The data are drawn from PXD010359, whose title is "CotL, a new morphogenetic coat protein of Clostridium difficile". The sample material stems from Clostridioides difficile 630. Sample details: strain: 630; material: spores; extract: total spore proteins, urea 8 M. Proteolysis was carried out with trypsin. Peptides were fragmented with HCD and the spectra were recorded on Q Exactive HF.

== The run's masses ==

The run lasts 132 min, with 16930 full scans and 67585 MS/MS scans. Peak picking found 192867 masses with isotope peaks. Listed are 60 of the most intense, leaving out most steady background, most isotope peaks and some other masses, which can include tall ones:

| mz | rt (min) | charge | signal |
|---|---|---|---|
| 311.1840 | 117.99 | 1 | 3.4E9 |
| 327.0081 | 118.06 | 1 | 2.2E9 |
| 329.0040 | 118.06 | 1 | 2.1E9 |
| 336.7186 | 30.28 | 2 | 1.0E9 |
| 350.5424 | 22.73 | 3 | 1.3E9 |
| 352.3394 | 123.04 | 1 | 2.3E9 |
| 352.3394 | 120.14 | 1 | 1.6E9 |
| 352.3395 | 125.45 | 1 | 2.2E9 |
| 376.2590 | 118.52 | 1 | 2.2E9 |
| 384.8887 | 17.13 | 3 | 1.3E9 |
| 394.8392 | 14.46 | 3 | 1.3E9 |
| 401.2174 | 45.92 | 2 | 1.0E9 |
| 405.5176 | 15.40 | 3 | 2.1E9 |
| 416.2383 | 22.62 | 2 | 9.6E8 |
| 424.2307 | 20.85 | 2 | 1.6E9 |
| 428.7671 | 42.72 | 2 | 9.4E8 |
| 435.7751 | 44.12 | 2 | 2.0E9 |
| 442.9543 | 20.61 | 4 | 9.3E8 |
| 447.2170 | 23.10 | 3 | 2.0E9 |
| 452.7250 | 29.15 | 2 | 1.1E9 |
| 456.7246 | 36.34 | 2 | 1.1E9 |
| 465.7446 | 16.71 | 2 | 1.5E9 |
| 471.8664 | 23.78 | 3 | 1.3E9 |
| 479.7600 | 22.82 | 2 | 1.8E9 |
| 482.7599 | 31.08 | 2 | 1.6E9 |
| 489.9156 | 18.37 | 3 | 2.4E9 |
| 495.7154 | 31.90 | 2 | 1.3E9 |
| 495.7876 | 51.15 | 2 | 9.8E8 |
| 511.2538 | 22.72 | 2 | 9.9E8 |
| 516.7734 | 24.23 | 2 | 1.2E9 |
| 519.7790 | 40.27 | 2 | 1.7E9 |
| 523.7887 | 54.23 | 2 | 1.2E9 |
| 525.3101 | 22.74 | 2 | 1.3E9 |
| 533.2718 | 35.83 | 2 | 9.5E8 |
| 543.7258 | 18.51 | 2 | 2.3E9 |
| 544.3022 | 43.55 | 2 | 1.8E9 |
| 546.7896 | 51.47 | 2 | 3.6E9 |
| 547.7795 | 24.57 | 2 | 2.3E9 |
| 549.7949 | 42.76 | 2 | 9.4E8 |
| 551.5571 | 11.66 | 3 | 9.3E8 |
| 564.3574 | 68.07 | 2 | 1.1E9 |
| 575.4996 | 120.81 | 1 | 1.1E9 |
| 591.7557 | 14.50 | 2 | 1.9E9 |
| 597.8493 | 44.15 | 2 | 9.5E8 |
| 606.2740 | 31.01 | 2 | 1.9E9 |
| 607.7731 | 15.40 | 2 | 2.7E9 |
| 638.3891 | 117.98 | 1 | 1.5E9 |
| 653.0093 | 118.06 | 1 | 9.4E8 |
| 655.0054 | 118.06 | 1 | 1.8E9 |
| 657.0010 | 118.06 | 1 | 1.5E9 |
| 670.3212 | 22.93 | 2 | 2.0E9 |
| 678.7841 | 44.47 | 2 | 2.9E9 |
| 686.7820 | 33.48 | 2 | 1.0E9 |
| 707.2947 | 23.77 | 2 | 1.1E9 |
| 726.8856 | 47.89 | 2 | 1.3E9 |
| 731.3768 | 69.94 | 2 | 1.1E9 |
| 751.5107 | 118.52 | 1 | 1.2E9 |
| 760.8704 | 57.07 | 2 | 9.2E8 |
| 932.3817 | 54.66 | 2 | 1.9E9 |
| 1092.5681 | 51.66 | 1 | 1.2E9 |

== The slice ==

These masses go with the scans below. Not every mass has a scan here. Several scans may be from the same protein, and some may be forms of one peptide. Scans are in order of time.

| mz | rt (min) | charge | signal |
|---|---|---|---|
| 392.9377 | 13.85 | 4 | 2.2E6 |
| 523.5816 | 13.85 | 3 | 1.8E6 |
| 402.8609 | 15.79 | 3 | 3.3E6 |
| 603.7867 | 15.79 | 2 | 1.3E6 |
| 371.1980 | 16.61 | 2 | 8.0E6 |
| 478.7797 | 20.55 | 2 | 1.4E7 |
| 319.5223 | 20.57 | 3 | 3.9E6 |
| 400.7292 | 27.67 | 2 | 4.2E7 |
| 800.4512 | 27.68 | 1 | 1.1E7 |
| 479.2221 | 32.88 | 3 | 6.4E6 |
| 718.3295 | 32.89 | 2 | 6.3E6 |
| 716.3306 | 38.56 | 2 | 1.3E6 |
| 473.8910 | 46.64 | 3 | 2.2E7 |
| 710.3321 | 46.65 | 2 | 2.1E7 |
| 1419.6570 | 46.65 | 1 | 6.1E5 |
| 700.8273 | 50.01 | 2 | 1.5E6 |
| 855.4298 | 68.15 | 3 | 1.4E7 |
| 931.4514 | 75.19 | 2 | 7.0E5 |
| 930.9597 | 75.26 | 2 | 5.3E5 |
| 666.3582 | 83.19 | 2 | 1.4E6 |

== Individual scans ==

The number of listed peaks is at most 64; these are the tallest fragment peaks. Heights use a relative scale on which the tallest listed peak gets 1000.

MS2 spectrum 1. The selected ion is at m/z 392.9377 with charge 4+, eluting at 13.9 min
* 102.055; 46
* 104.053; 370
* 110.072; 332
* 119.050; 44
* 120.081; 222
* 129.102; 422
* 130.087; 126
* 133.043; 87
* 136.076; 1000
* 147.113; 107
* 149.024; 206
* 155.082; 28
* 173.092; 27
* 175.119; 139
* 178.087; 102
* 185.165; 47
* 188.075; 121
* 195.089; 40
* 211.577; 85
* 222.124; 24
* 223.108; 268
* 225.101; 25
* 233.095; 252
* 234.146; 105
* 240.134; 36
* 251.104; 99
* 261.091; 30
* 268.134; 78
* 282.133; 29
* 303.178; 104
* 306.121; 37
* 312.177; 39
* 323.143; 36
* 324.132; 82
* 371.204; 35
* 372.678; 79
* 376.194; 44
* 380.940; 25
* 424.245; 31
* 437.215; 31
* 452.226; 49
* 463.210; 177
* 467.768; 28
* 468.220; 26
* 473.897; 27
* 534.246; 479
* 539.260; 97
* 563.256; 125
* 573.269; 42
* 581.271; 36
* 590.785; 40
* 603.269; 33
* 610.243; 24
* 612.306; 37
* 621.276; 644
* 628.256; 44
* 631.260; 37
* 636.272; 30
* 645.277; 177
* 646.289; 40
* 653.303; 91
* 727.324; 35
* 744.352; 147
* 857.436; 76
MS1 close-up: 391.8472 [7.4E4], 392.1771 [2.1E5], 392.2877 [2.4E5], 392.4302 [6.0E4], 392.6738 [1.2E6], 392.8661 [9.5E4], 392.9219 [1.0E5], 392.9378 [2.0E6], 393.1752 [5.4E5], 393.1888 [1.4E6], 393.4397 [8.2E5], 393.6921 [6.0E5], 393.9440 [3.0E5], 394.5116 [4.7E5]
Peak identities: Imm-E 102.06 | Imm-M 104.05 | Imm-H 110.07 | y1-H2O 129.10 | y1-NH3 130.09 | Imm-C(cam) 133.04 | y1 147.11 | a2 233.10 | y2 234.15 | b4-NH3++ 251.10 | b2 261.09 | int. EGH-H2O 306.12 | y5++ 323.14 | int. EGH 324.13 | y3 371.20 | y6++ 372.68 | int. EGHL 437.22 | int. KEGH 452.23 | y4-NH3 468.22 | y10++ 590.79 | y5-NH3 628.26 | y5 645.28 | y6-NH3 727.32 | y6 744.35 | y7 857.44
Candidate sequences:
1. MEKEGHLVC[Carbamidomethyl]NHSK (very strong, 99%)
Protein: Delta-lactam-biosynthetic de-N-acteylase (CD630_14300, Q18BV2)

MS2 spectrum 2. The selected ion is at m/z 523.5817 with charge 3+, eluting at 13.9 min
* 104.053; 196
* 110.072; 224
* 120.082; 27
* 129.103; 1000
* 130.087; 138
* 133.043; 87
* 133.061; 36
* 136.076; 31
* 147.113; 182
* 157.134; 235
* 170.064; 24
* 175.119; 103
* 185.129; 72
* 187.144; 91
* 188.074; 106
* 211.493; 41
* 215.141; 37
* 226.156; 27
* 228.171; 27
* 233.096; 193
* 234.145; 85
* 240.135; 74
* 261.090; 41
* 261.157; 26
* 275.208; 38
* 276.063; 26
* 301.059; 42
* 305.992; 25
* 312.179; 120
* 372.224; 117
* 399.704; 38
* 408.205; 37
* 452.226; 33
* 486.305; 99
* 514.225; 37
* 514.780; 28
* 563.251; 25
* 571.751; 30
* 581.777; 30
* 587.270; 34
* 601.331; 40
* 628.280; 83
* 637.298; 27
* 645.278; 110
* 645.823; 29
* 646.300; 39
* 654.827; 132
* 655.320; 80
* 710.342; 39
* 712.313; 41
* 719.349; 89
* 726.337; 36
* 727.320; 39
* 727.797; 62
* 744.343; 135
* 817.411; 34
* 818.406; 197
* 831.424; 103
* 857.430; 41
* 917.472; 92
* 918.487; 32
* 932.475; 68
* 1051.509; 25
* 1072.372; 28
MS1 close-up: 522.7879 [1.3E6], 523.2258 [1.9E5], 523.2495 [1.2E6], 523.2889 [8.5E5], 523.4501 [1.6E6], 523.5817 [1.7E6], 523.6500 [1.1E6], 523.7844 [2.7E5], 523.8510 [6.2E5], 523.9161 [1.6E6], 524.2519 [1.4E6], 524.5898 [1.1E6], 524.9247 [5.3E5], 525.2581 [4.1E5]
Same neutral mass as scan 1, at another charge and at about the same time. The peaks in common include scan 1's b2, y1, y2, y5, y6 and y7.
Peak identities: Imm-M 104.05 | Imm-H 110.07 | y1-H2O 129.10 | y1-NH3 130.09 | Imm-C(cam) 133.04 | y1 147.11 | a2 233.10 | y2 234.15 | b2 261.09 | int. KEGH 452.23 | y10-H2O++ 581.78 | y5 645.28 | y11-H2O++ 645.82 | y11++ 654.83 | y12-H2O++ 710.34 | b6 712.31 | y12++ 719.35 | y6-H2O 726.34 | y6-NH3 727.32 | y6 744.34 | y7 857.43 | y9 1051.51
Candidate sequences:
1. MEKEGHLVC[Carbamidomethyl]NHSK (very strong, 99%)
Protein: Delta-lactam-biosynthetic de-N-acteylase (CD630_14300, Q18BV2)

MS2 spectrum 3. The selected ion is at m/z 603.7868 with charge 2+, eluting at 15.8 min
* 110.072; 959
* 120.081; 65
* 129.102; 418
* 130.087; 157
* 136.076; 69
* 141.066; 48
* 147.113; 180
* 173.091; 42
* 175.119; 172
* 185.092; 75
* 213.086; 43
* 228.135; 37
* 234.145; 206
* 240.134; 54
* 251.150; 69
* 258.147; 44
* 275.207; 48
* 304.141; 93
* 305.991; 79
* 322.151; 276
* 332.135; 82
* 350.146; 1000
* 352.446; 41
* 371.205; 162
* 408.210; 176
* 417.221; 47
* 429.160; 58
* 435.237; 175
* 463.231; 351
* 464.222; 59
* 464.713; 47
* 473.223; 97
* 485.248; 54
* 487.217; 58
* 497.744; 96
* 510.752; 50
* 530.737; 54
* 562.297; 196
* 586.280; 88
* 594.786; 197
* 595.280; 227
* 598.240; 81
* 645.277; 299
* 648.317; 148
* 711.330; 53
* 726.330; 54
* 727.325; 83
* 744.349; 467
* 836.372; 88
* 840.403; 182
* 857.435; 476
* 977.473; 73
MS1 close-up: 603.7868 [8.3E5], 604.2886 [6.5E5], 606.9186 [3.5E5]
Compared with scan 1, this peptide measures about 362.16 Da lighter. The peaks in common include scan 1's y1, y2, y3, y5, y6 and y7.
Peak identities: Imm-H 110.07 | y1-H2O 129.10 | y1-NH3 130.09 | y1 147.11 | a2 185.09 | b2 213.09 | y2 234.15 | int. HL 251.15 | a3 322.15 | b3-H2O 332.14 | b3 350.15 | y3 371.21 | a4 435.24 | b4 463.23 | y4 485.25 | b8++ 487.22 | y8++ 497.74 | b9++ 530.74 | b5 562.30 | p-H2O++ 594.79 | p-NH3++ 595.28 | y5 645.28 | y6-H2O 726.33 | y6-NH3 727.33 | y6 744.35 | b7 836.37 | y7-NH3 840.40 | y7 857.44 | y8-NH3 977.47
Candidate sequences:
1. [Delta:H(2)C(2)]-EGHLVC[Carbamidomethyl]NHSK (strong, 90%)
Protein: Delta-lactam-biosynthetic de-N-acteylase (CD630_14300, Q18BV2)

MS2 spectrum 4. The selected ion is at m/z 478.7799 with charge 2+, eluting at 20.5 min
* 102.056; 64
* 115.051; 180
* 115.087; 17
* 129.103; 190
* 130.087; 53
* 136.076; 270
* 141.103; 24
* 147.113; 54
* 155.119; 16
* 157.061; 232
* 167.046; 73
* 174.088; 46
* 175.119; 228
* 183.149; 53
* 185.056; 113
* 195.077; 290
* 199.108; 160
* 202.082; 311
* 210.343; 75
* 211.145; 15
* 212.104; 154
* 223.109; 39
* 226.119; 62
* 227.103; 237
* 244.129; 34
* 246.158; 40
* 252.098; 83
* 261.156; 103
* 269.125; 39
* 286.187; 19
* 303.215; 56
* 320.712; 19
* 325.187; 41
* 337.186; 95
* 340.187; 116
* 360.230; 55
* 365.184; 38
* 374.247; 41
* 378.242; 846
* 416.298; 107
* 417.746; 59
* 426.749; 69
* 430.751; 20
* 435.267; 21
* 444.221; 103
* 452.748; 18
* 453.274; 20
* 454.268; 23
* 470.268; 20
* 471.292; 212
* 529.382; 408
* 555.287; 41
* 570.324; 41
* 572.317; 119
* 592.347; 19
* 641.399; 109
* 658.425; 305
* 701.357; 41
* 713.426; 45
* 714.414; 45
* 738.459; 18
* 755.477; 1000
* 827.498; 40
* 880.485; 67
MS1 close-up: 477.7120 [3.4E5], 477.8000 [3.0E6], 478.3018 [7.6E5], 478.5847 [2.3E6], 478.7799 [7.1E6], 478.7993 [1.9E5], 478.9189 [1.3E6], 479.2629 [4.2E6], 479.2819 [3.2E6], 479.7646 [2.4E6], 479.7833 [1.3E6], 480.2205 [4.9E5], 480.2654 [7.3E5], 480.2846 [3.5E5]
Peak identities: Imm-E 102.06 | a2 174.09 | y1 175.12 | b2-NH3 185.06 | int. PE-CO 199.11 | b2 202.08 | int. NP 212.10 | int. PE 227.10 | y2-NH3 286.19 | y2 303.22 | y5-H2O++ 320.71 | int. PEL 340.19 | y6++ 378.24 | y3 416.30 | y7-NH3++ 426.75 | y7++ 435.27 | int. PELI 453.27 | p-NH3++ 470.27 | y4 529.38 | y5-NH3 641.40 | y5 658.43 | y6 755.48
Candidate sequences:
1. SNPELIKR (very strong, 99%)
Protein: Delta-lactam-biosynthetic de-N-acteylase (CD630_14300, Q18BV2)

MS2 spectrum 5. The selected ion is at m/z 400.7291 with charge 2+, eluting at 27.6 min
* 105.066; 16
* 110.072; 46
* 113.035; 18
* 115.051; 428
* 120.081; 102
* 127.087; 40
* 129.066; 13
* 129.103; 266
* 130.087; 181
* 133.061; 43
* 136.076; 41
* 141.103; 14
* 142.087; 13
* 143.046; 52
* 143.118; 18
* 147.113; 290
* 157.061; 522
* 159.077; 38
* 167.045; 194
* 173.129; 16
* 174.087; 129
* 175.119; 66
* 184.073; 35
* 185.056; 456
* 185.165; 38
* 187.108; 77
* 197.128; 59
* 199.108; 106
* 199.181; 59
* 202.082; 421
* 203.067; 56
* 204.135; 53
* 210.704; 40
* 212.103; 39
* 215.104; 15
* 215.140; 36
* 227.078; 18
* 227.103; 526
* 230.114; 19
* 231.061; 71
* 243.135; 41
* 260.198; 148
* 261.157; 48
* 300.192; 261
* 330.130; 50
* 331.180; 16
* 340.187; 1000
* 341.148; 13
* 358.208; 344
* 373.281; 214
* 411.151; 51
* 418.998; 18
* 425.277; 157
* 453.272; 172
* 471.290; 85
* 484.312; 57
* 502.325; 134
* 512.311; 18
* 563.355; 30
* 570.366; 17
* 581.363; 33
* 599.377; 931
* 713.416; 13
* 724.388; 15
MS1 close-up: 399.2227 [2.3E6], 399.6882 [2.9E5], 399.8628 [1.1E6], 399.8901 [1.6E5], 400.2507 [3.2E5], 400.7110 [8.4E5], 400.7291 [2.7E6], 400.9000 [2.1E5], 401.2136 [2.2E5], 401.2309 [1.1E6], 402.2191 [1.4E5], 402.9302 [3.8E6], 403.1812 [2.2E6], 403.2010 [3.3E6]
Relative to scan 4, the neutral mass is about 156.10 Da lighter. The peaks in common include scan 4's b2. Moved by the same mass: that scan's y2 to 147.11 (y1 here), y3 to 260.20 (y2 here), y4 to 373.28 (y3 here), y5 to 502.33 (y4 here), y6 to 599.38 (y5 here).
Peak identities: y1-H2O 129.10 | y1-NH3 130.09 | y1 147.11 | a2 174.09 | b2-H2O 184.07 | b2-NH3 185.06 | b2 202.08 | y2 260.20 | y5++ 300.19 | int. PEL 340.19 | int. NPE 341.15 | y3 373.28 | b4-NH3 411.15 | int. PELI 453.27 | y4-H2O 484.31 | y4 502.33 | y5-H2O 581.36 | y5 599.38 | y6 713.42
Candidate sequences:
1. SNPELIK (very strong, 99%)
Protein: Delta-lactam-biosynthetic de-N-acteylase (CD630_14300, Q18BV2)

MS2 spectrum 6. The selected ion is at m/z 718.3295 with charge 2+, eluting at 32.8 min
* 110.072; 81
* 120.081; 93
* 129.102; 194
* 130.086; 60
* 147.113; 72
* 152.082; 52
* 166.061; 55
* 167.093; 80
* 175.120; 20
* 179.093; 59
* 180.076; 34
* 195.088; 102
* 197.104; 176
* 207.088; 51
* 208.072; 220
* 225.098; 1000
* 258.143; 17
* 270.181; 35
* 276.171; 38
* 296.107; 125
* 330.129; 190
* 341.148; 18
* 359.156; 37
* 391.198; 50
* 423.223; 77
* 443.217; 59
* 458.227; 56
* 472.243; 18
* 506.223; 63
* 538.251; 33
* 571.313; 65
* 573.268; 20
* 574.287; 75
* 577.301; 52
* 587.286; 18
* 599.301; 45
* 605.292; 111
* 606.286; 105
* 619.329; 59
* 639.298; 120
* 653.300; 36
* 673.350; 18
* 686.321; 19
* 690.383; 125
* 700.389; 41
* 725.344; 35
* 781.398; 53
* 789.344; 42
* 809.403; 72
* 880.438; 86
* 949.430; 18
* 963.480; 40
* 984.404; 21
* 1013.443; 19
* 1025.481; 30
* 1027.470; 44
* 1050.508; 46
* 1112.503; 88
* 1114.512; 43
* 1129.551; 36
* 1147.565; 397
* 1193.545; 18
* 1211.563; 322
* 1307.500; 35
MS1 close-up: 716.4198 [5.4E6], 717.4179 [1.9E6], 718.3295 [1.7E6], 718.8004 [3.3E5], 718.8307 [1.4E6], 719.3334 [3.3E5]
Peak identities: Imm-H 110.07 | Imm-F 120.08 | y1-H2O 129.10 | y1-NH3 130.09 | y1 147.11 | a2 197.10 | b2-H2O 207.09 | b2 225.10 | y2-H2O 258.14 | y3 423.22 | y4 538.25 | int. PSM[Oxidation]AGI 573.27 | y11-CH4SO++ 574.29 | y11++ 606.29 | y5 639.30 | y7 809.40 | y8 880.44 | b10-CH4SO 949.43 | y9-CH4SO 963.48 | b10 1013.44 | y9 1027.47 | y10-CH4SO 1050.51 | y10 1114.51 | y11-CH4SO 1147.57 | y11-H2O 1193.55 | y11 1211.56
Candidate sequences:
1. SHPSM[Oxidation]AGITDFEK (very strong, 99%)
Protein: Delta-lactam-biosynthetic de-N-acteylase (CD630_14300, Q18BV2)

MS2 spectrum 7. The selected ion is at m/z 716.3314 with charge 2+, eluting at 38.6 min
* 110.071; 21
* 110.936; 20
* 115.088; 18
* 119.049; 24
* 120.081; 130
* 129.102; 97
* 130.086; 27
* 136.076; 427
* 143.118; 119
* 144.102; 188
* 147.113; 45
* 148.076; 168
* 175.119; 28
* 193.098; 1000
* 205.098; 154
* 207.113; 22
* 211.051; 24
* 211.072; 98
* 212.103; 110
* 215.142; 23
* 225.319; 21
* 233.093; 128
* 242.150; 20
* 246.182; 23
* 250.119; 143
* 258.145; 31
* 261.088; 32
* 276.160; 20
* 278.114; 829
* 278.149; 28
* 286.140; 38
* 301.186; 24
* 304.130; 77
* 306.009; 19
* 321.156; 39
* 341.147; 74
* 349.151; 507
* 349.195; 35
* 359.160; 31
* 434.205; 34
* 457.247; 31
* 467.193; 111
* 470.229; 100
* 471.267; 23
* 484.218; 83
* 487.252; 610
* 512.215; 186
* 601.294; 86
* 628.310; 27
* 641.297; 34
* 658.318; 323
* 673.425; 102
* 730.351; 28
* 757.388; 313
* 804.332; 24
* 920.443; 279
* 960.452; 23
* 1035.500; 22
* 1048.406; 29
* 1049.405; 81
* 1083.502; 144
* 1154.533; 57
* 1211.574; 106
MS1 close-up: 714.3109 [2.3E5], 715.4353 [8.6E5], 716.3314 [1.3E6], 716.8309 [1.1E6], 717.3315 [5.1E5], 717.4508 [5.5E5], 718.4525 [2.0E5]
Peak identities: y1-H2O 129.10 | y1-NH3 130.09 | Imm-Y 136.08 | y1 147.11 | a1 193.10 | int. NP 212.10 | a2 250.12 | y2-H2O 258.15 | y2 276.16 | b2 278.11 | a3 321.16 | int. PNE 341.15 | b3 349.15 | int. YVGN 434.21 | y4-NH3 470.23 | a4 484.22 | y4 487.25 | b4 512.22 | y5 601.29 | y6-NH3 641.30 | y6 658.32 | y7 757.39 | y8 920.44 | y9 1083.50 | y10 1154.53 | y11 1211.57
Candidate sequences:
1. [Carbamidomethyl]-YGAYYVGNPNEK (strong, 90%)
Protein: Delta-lactam-biosynthetic de-N-acteylase (CD630_14300, Q18BV2)

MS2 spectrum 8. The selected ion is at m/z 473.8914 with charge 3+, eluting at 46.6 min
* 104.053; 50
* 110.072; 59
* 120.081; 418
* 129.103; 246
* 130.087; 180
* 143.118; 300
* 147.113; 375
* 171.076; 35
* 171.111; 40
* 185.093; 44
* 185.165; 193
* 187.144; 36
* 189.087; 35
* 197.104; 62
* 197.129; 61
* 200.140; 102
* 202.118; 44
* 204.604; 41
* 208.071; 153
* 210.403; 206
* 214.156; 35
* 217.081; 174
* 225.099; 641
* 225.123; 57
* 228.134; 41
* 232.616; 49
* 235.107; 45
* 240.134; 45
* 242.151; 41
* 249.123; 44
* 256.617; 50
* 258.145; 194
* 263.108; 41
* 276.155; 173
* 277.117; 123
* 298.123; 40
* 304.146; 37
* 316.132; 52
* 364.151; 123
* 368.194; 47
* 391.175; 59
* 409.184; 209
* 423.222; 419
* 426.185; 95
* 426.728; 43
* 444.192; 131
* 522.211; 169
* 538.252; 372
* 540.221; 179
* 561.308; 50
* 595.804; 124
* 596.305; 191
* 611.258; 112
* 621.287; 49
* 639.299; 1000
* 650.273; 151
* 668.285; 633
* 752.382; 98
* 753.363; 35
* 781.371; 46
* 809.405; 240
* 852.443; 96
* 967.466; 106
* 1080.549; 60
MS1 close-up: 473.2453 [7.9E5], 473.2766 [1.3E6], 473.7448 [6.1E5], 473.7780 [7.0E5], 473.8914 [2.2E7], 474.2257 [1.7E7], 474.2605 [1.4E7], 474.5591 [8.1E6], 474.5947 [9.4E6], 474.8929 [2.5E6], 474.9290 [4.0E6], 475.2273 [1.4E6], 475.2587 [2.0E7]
Relative to scan 6, this peptide measures about 15.99 Da lighter. Recurring here: that scan's b2, y1, y3, y4, y5 and y7.
Peak identities: Imm-M 104.05 | Imm-H 110.07 | Imm-F 120.08 | y1-H2O 129.10 | y1-NH3 130.09 | int. GI-CO 143.12 | y1 147.11 | int. GI 171.11 | int. PS 185.09 | int. TD-CO 189.09 | a2 197.10 | int. TD 217.08 | b2 225.10 | int. AGI 242.15 | int. FE-CO 249.12 | y2-H2O 258.15 | y2 276.16 | int. FE 277.12 | int. PSM-H2O 298.12 | b3-H2O 304.15 | int. PSM 316.13 | int. TDF 364.15 | b4-H2O 391.18 | b4 409.18 | y3 423.22 | int. PSMAG 444.19 | b5-H2O 522.21 | y4 538.25 | b5 540.22 | b6 611.26 | y5-H2O 621.29 | y5 639.30 | b7-H2O 650.27 | b7 668.29 | y6 752.38 | b8 781.37 | y7 809.41
Candidate sequences:
1. SHPSMAGITDFEK (very strong, 99%)
Protein: Delta-lactam-biosynthetic de-N-acteylase (CD630_14300, Q18BV2)

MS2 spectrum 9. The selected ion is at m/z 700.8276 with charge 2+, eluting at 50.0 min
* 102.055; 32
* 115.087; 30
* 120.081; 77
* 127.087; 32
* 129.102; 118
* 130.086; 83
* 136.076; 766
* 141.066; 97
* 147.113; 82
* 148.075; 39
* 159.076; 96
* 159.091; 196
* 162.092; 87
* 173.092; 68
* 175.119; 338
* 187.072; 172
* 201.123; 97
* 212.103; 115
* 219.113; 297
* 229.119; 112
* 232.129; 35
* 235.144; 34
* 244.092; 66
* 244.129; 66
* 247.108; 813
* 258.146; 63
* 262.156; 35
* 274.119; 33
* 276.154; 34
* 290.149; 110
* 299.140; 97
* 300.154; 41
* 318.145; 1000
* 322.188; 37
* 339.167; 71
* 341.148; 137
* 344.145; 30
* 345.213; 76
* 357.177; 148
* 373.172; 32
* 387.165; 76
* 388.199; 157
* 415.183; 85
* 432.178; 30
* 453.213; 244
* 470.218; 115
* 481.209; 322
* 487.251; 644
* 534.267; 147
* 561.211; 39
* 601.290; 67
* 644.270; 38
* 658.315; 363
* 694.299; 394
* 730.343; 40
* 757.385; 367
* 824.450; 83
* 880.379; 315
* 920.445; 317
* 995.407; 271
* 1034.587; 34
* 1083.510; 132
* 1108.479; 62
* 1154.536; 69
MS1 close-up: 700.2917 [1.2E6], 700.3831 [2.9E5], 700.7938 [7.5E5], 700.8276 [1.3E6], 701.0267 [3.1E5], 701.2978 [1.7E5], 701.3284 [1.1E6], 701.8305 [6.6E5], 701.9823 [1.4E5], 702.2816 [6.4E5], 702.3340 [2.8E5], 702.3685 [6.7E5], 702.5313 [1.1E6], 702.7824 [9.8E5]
Relative to scan 7, the neutral mass is about 31.01 Da lighter. The peaks in common include that scan's y2, y4, y5, y6, y7, y8, y9 and y10. Shifted by that mass: that scan's b2 to 247.11, b3 to 318.15, b4 to 481.21.
Peak identities: Imm-E 102.06 | y1-H2O 129.10 | y1-NH3 130.09 | Imm-Y 136.08 | y1 147.11 | a1 162.09 | int. NP 212.10 | a2 219.11 | int. NE 244.09 | b2 247.11 | y2-H2O 258.15 | y2 276.15 | a3 290.15 | b3 318.15 | int. PNE 341.15 | y3-NH3 373.17 | a4 453.21 | y4-NH3 470.22 | b4 481.21 | y4 487.25 | y5 601.29 | b5 644.27 | y6 658.32 | y7 757.39 | y8 920.45 | y9 1083.51 | b10-NH3 1108.48 | y10 1154.54
Candidate sequences:
1. [Delta:H(2)C(2)]-YGAYYVGNPNEK (strong, 90%)
Protein: Delta-lactam-biosynthetic de-N-acteylase (CD630_14300, Q18BV2)

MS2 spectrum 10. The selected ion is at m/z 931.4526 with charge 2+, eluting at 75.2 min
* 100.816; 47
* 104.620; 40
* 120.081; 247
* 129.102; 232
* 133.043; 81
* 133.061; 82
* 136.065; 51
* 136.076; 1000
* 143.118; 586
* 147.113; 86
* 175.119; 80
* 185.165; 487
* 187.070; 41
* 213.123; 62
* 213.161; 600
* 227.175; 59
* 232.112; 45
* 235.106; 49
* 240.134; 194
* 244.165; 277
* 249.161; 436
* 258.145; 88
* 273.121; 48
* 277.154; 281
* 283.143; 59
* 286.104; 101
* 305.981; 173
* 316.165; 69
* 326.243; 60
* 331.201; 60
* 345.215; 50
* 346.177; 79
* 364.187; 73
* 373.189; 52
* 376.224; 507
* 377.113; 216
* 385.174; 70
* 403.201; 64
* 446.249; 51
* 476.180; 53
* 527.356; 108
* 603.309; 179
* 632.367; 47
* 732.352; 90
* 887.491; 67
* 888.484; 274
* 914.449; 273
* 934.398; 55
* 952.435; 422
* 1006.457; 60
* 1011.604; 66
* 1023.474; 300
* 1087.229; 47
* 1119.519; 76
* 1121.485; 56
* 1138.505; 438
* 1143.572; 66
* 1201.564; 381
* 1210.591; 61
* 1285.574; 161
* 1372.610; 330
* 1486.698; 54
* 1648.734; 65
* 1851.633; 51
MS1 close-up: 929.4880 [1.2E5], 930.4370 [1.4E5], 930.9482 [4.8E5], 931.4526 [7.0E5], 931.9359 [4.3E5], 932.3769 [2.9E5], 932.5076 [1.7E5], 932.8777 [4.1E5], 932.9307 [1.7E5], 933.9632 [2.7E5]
Peak identities: Imm-F 120.08 | y1-H2O 129.10 | Imm-Y 136.08 | y1 147.11 | a2 185.17 | int. DA 187.07 | b2 213.16 | int. SF 235.11 | y2 244.17 | int. IY-CO 249.16 | int. GNT 273.12 | int. IY 277.15 | y3 345.22 | int. YLS-H2O 346.18 | int. YLS 364.19 | b3 376.22 | y6 603.31 | y7 732.35 | y9 952.44 | y10-NH3 1006.46 | y10 1023.47 | y11-NH3 1121.49 | y11 1138.51 | y12 1285.57 | y13 1372.61 | y15 1648.73
Candidate sequences:
1. VIYLSFDAGYESGNTPK via the M+1 peak (very strong, 99%)
Protein: Delta-lactam-biosynthetic de-N-acteylase (CD630_14300, Q18BV2)

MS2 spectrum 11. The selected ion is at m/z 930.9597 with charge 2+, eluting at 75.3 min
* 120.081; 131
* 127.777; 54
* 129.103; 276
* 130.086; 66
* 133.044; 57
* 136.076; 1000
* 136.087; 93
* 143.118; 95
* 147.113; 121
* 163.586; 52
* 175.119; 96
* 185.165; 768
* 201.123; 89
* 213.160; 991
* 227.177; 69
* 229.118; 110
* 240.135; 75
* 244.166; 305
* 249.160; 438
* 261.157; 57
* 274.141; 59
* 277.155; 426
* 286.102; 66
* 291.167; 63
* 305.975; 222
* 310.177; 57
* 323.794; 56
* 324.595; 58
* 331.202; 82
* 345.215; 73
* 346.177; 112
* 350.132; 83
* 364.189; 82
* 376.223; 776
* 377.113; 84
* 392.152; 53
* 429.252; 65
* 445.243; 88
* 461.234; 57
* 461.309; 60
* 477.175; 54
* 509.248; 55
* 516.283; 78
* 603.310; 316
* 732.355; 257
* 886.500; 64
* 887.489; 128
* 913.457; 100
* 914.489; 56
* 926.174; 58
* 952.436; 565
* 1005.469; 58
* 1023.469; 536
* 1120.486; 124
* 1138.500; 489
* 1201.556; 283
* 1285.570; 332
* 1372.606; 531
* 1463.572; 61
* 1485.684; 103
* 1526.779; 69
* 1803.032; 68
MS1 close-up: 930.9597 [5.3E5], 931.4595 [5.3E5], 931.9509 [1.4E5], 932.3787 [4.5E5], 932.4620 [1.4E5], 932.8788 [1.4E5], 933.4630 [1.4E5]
Peak identities: Imm-F 120.08 | y1-H2O 129.10 | y1-NH3 130.09 | Imm-Y 136.08 | y1 147.11 | a2 185.17 | int. LS 201.12 | b2 213.16 | y2 244.17 | int. IY-CO 249.16 | int. IY 277.16 | y3 345.22 | int. YLS-H2O 346.18 | int. SFD 350.13 | int. YLS 364.19 | b3 376.22 | y5 516.28 | y6 603.31 | y7 732.36 | y9 952.44 | y10-H2O 1005.47 | y10 1023.47 | y11-H2O 1120.49 | y11 1138.50 | y12 1285.57 | y13 1372.61 | y14 1485.68
Candidate sequences:
1. VIYLSFDAGYESGNTPK (strong, 90%)
Protein: Delta-lactam-biosynthetic de-N-acteylase (CD630_14300, Q18BV2)

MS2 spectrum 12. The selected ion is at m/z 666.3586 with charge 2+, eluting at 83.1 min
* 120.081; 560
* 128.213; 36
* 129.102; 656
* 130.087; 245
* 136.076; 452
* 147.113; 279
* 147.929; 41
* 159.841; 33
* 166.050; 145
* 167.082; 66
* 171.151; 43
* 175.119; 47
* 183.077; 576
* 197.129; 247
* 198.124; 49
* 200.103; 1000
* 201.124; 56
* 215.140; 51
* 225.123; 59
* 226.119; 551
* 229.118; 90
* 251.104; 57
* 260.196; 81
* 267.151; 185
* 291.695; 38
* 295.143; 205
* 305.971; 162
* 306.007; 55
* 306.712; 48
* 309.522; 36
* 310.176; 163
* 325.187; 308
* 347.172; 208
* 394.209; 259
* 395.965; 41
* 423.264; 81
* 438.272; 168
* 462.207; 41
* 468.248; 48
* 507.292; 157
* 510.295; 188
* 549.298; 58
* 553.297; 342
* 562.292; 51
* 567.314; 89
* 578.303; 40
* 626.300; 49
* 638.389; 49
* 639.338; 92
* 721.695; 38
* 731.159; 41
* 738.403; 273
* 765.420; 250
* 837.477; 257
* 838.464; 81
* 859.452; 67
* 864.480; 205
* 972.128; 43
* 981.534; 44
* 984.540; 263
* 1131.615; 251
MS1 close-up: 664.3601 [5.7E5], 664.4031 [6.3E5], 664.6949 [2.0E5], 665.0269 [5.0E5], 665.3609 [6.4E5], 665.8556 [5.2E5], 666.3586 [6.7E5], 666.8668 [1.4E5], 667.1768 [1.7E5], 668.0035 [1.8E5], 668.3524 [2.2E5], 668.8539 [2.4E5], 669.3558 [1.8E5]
Peak identities: Imm-F 120.08 | y1-H2O 129.10 | y1-NH3 130.09 | Imm-Y 136.08 | y1 147.11 | b2-NH3 183.08 | b2 200.10 | int. VE-CO 201.12 | int. VE 229.12 | int. SY 251.10 | y2 260.20 | int. FF-CO 267.15 | int. FF 295.14 | b3 347.17 | y3 423.26 | y4 510.30 | y5 639.34 | y6 738.40 | y7 837.48 | y8 984.54 | y9 1131.62
Candidate sequences:
1. AQFFVVESYIK via the M+1 peak (very strong, 99%)
Protein: Delta-lactam-biosynthetic de-N-acteylase (CD630_14300, Q18BV2)

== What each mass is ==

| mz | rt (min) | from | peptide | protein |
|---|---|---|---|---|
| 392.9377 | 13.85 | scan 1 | MEKEGHLVC[Carbamidomethyl]NHSK | Delta-lactam-biosynthetic de-N-acteylase (Q18BV2) |
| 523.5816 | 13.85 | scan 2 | MEKEGHLVC[Carbamidomethyl]NHSK | Delta-lactam-biosynthetic de-N-acteylase (Q18BV2) |
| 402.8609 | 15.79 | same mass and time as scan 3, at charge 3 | [Delta:H(2)C(2)]-EGHLVC[Carbamidomethyl]NHSK | Delta-lactam-biosynthetic de-N-acteylase (Q18BV2) |
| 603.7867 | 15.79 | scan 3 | [Delta:H(2)C(2)]-EGHLVC[Carbamidomethyl]NHSK | Delta-lactam-biosynthetic de-N-acteylase (Q18BV2) |
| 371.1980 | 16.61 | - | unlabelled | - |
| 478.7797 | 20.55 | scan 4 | SNPELIKR | Delta-lactam-biosynthetic de-N-acteylase (Q18BV2) |
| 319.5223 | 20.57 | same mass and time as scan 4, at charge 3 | SNPELIKR | Delta-lactam-biosynthetic de-N-acteylase (Q18BV2) |
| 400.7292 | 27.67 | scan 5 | SNPELIK | Delta-lactam-biosynthetic de-N-acteylase (Q18BV2) |
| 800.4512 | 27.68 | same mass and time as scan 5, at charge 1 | SNPELIK | Delta-lactam-biosynthetic de-N-acteylase (Q18BV2) |
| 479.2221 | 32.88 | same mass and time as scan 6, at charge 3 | SHPSM[Oxidation]AGITDFEK | Delta-lactam-biosynthetic de-N-acteylase (Q18BV2) |
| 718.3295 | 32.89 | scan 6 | SHPSM[Oxidation]AGITDFEK | Delta-lactam-biosynthetic de-N-acteylase (Q18BV2) |
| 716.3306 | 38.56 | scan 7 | [Carbamidomethyl]-YGAYYVGNPNEK | Delta-lactam-biosynthetic de-N-acteylase (Q18BV2) |
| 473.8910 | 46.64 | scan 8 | SHPSMAGITDFEK | Delta-lactam-biosynthetic de-N-acteylase (Q18BV2) |
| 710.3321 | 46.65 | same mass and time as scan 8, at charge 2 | SHPSMAGITDFEK | Delta-lactam-biosynthetic de-N-acteylase (Q18BV2) |
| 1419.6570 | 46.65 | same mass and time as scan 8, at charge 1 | SHPSMAGITDFEK | Delta-lactam-biosynthetic de-N-acteylase (Q18BV2) |
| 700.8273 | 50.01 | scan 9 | [Delta:H(2)C(2)]-YGAYYVGNPNEK | Delta-lactam-biosynthetic de-N-acteylase (Q18BV2) |
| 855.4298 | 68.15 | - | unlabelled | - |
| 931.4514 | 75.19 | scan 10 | VIYLSFDAGYESGNTPK via the M+1 peak | Delta-lactam-biosynthetic de-N-acteylase (Q18BV2) |
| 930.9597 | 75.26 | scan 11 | VIYLSFDAGYESGNTPK | Delta-lactam-biosynthetic de-N-acteylase (Q18BV2) |
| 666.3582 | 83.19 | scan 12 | AQFFVVESYIK via the M+1 peak | Delta-lactam-biosynthetic de-N-acteylase (Q18BV2) |

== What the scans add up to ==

- Scans 1, 2, 3, 4, 5, 6, 7, 8, 9, 10, 11 and 12: 8 peptides of Delta-lactam-biosynthetic de-N-acteylase (CD630_14300, Q18BV2). These scans cover residues 72-100 and 112-156 of its 274 residues.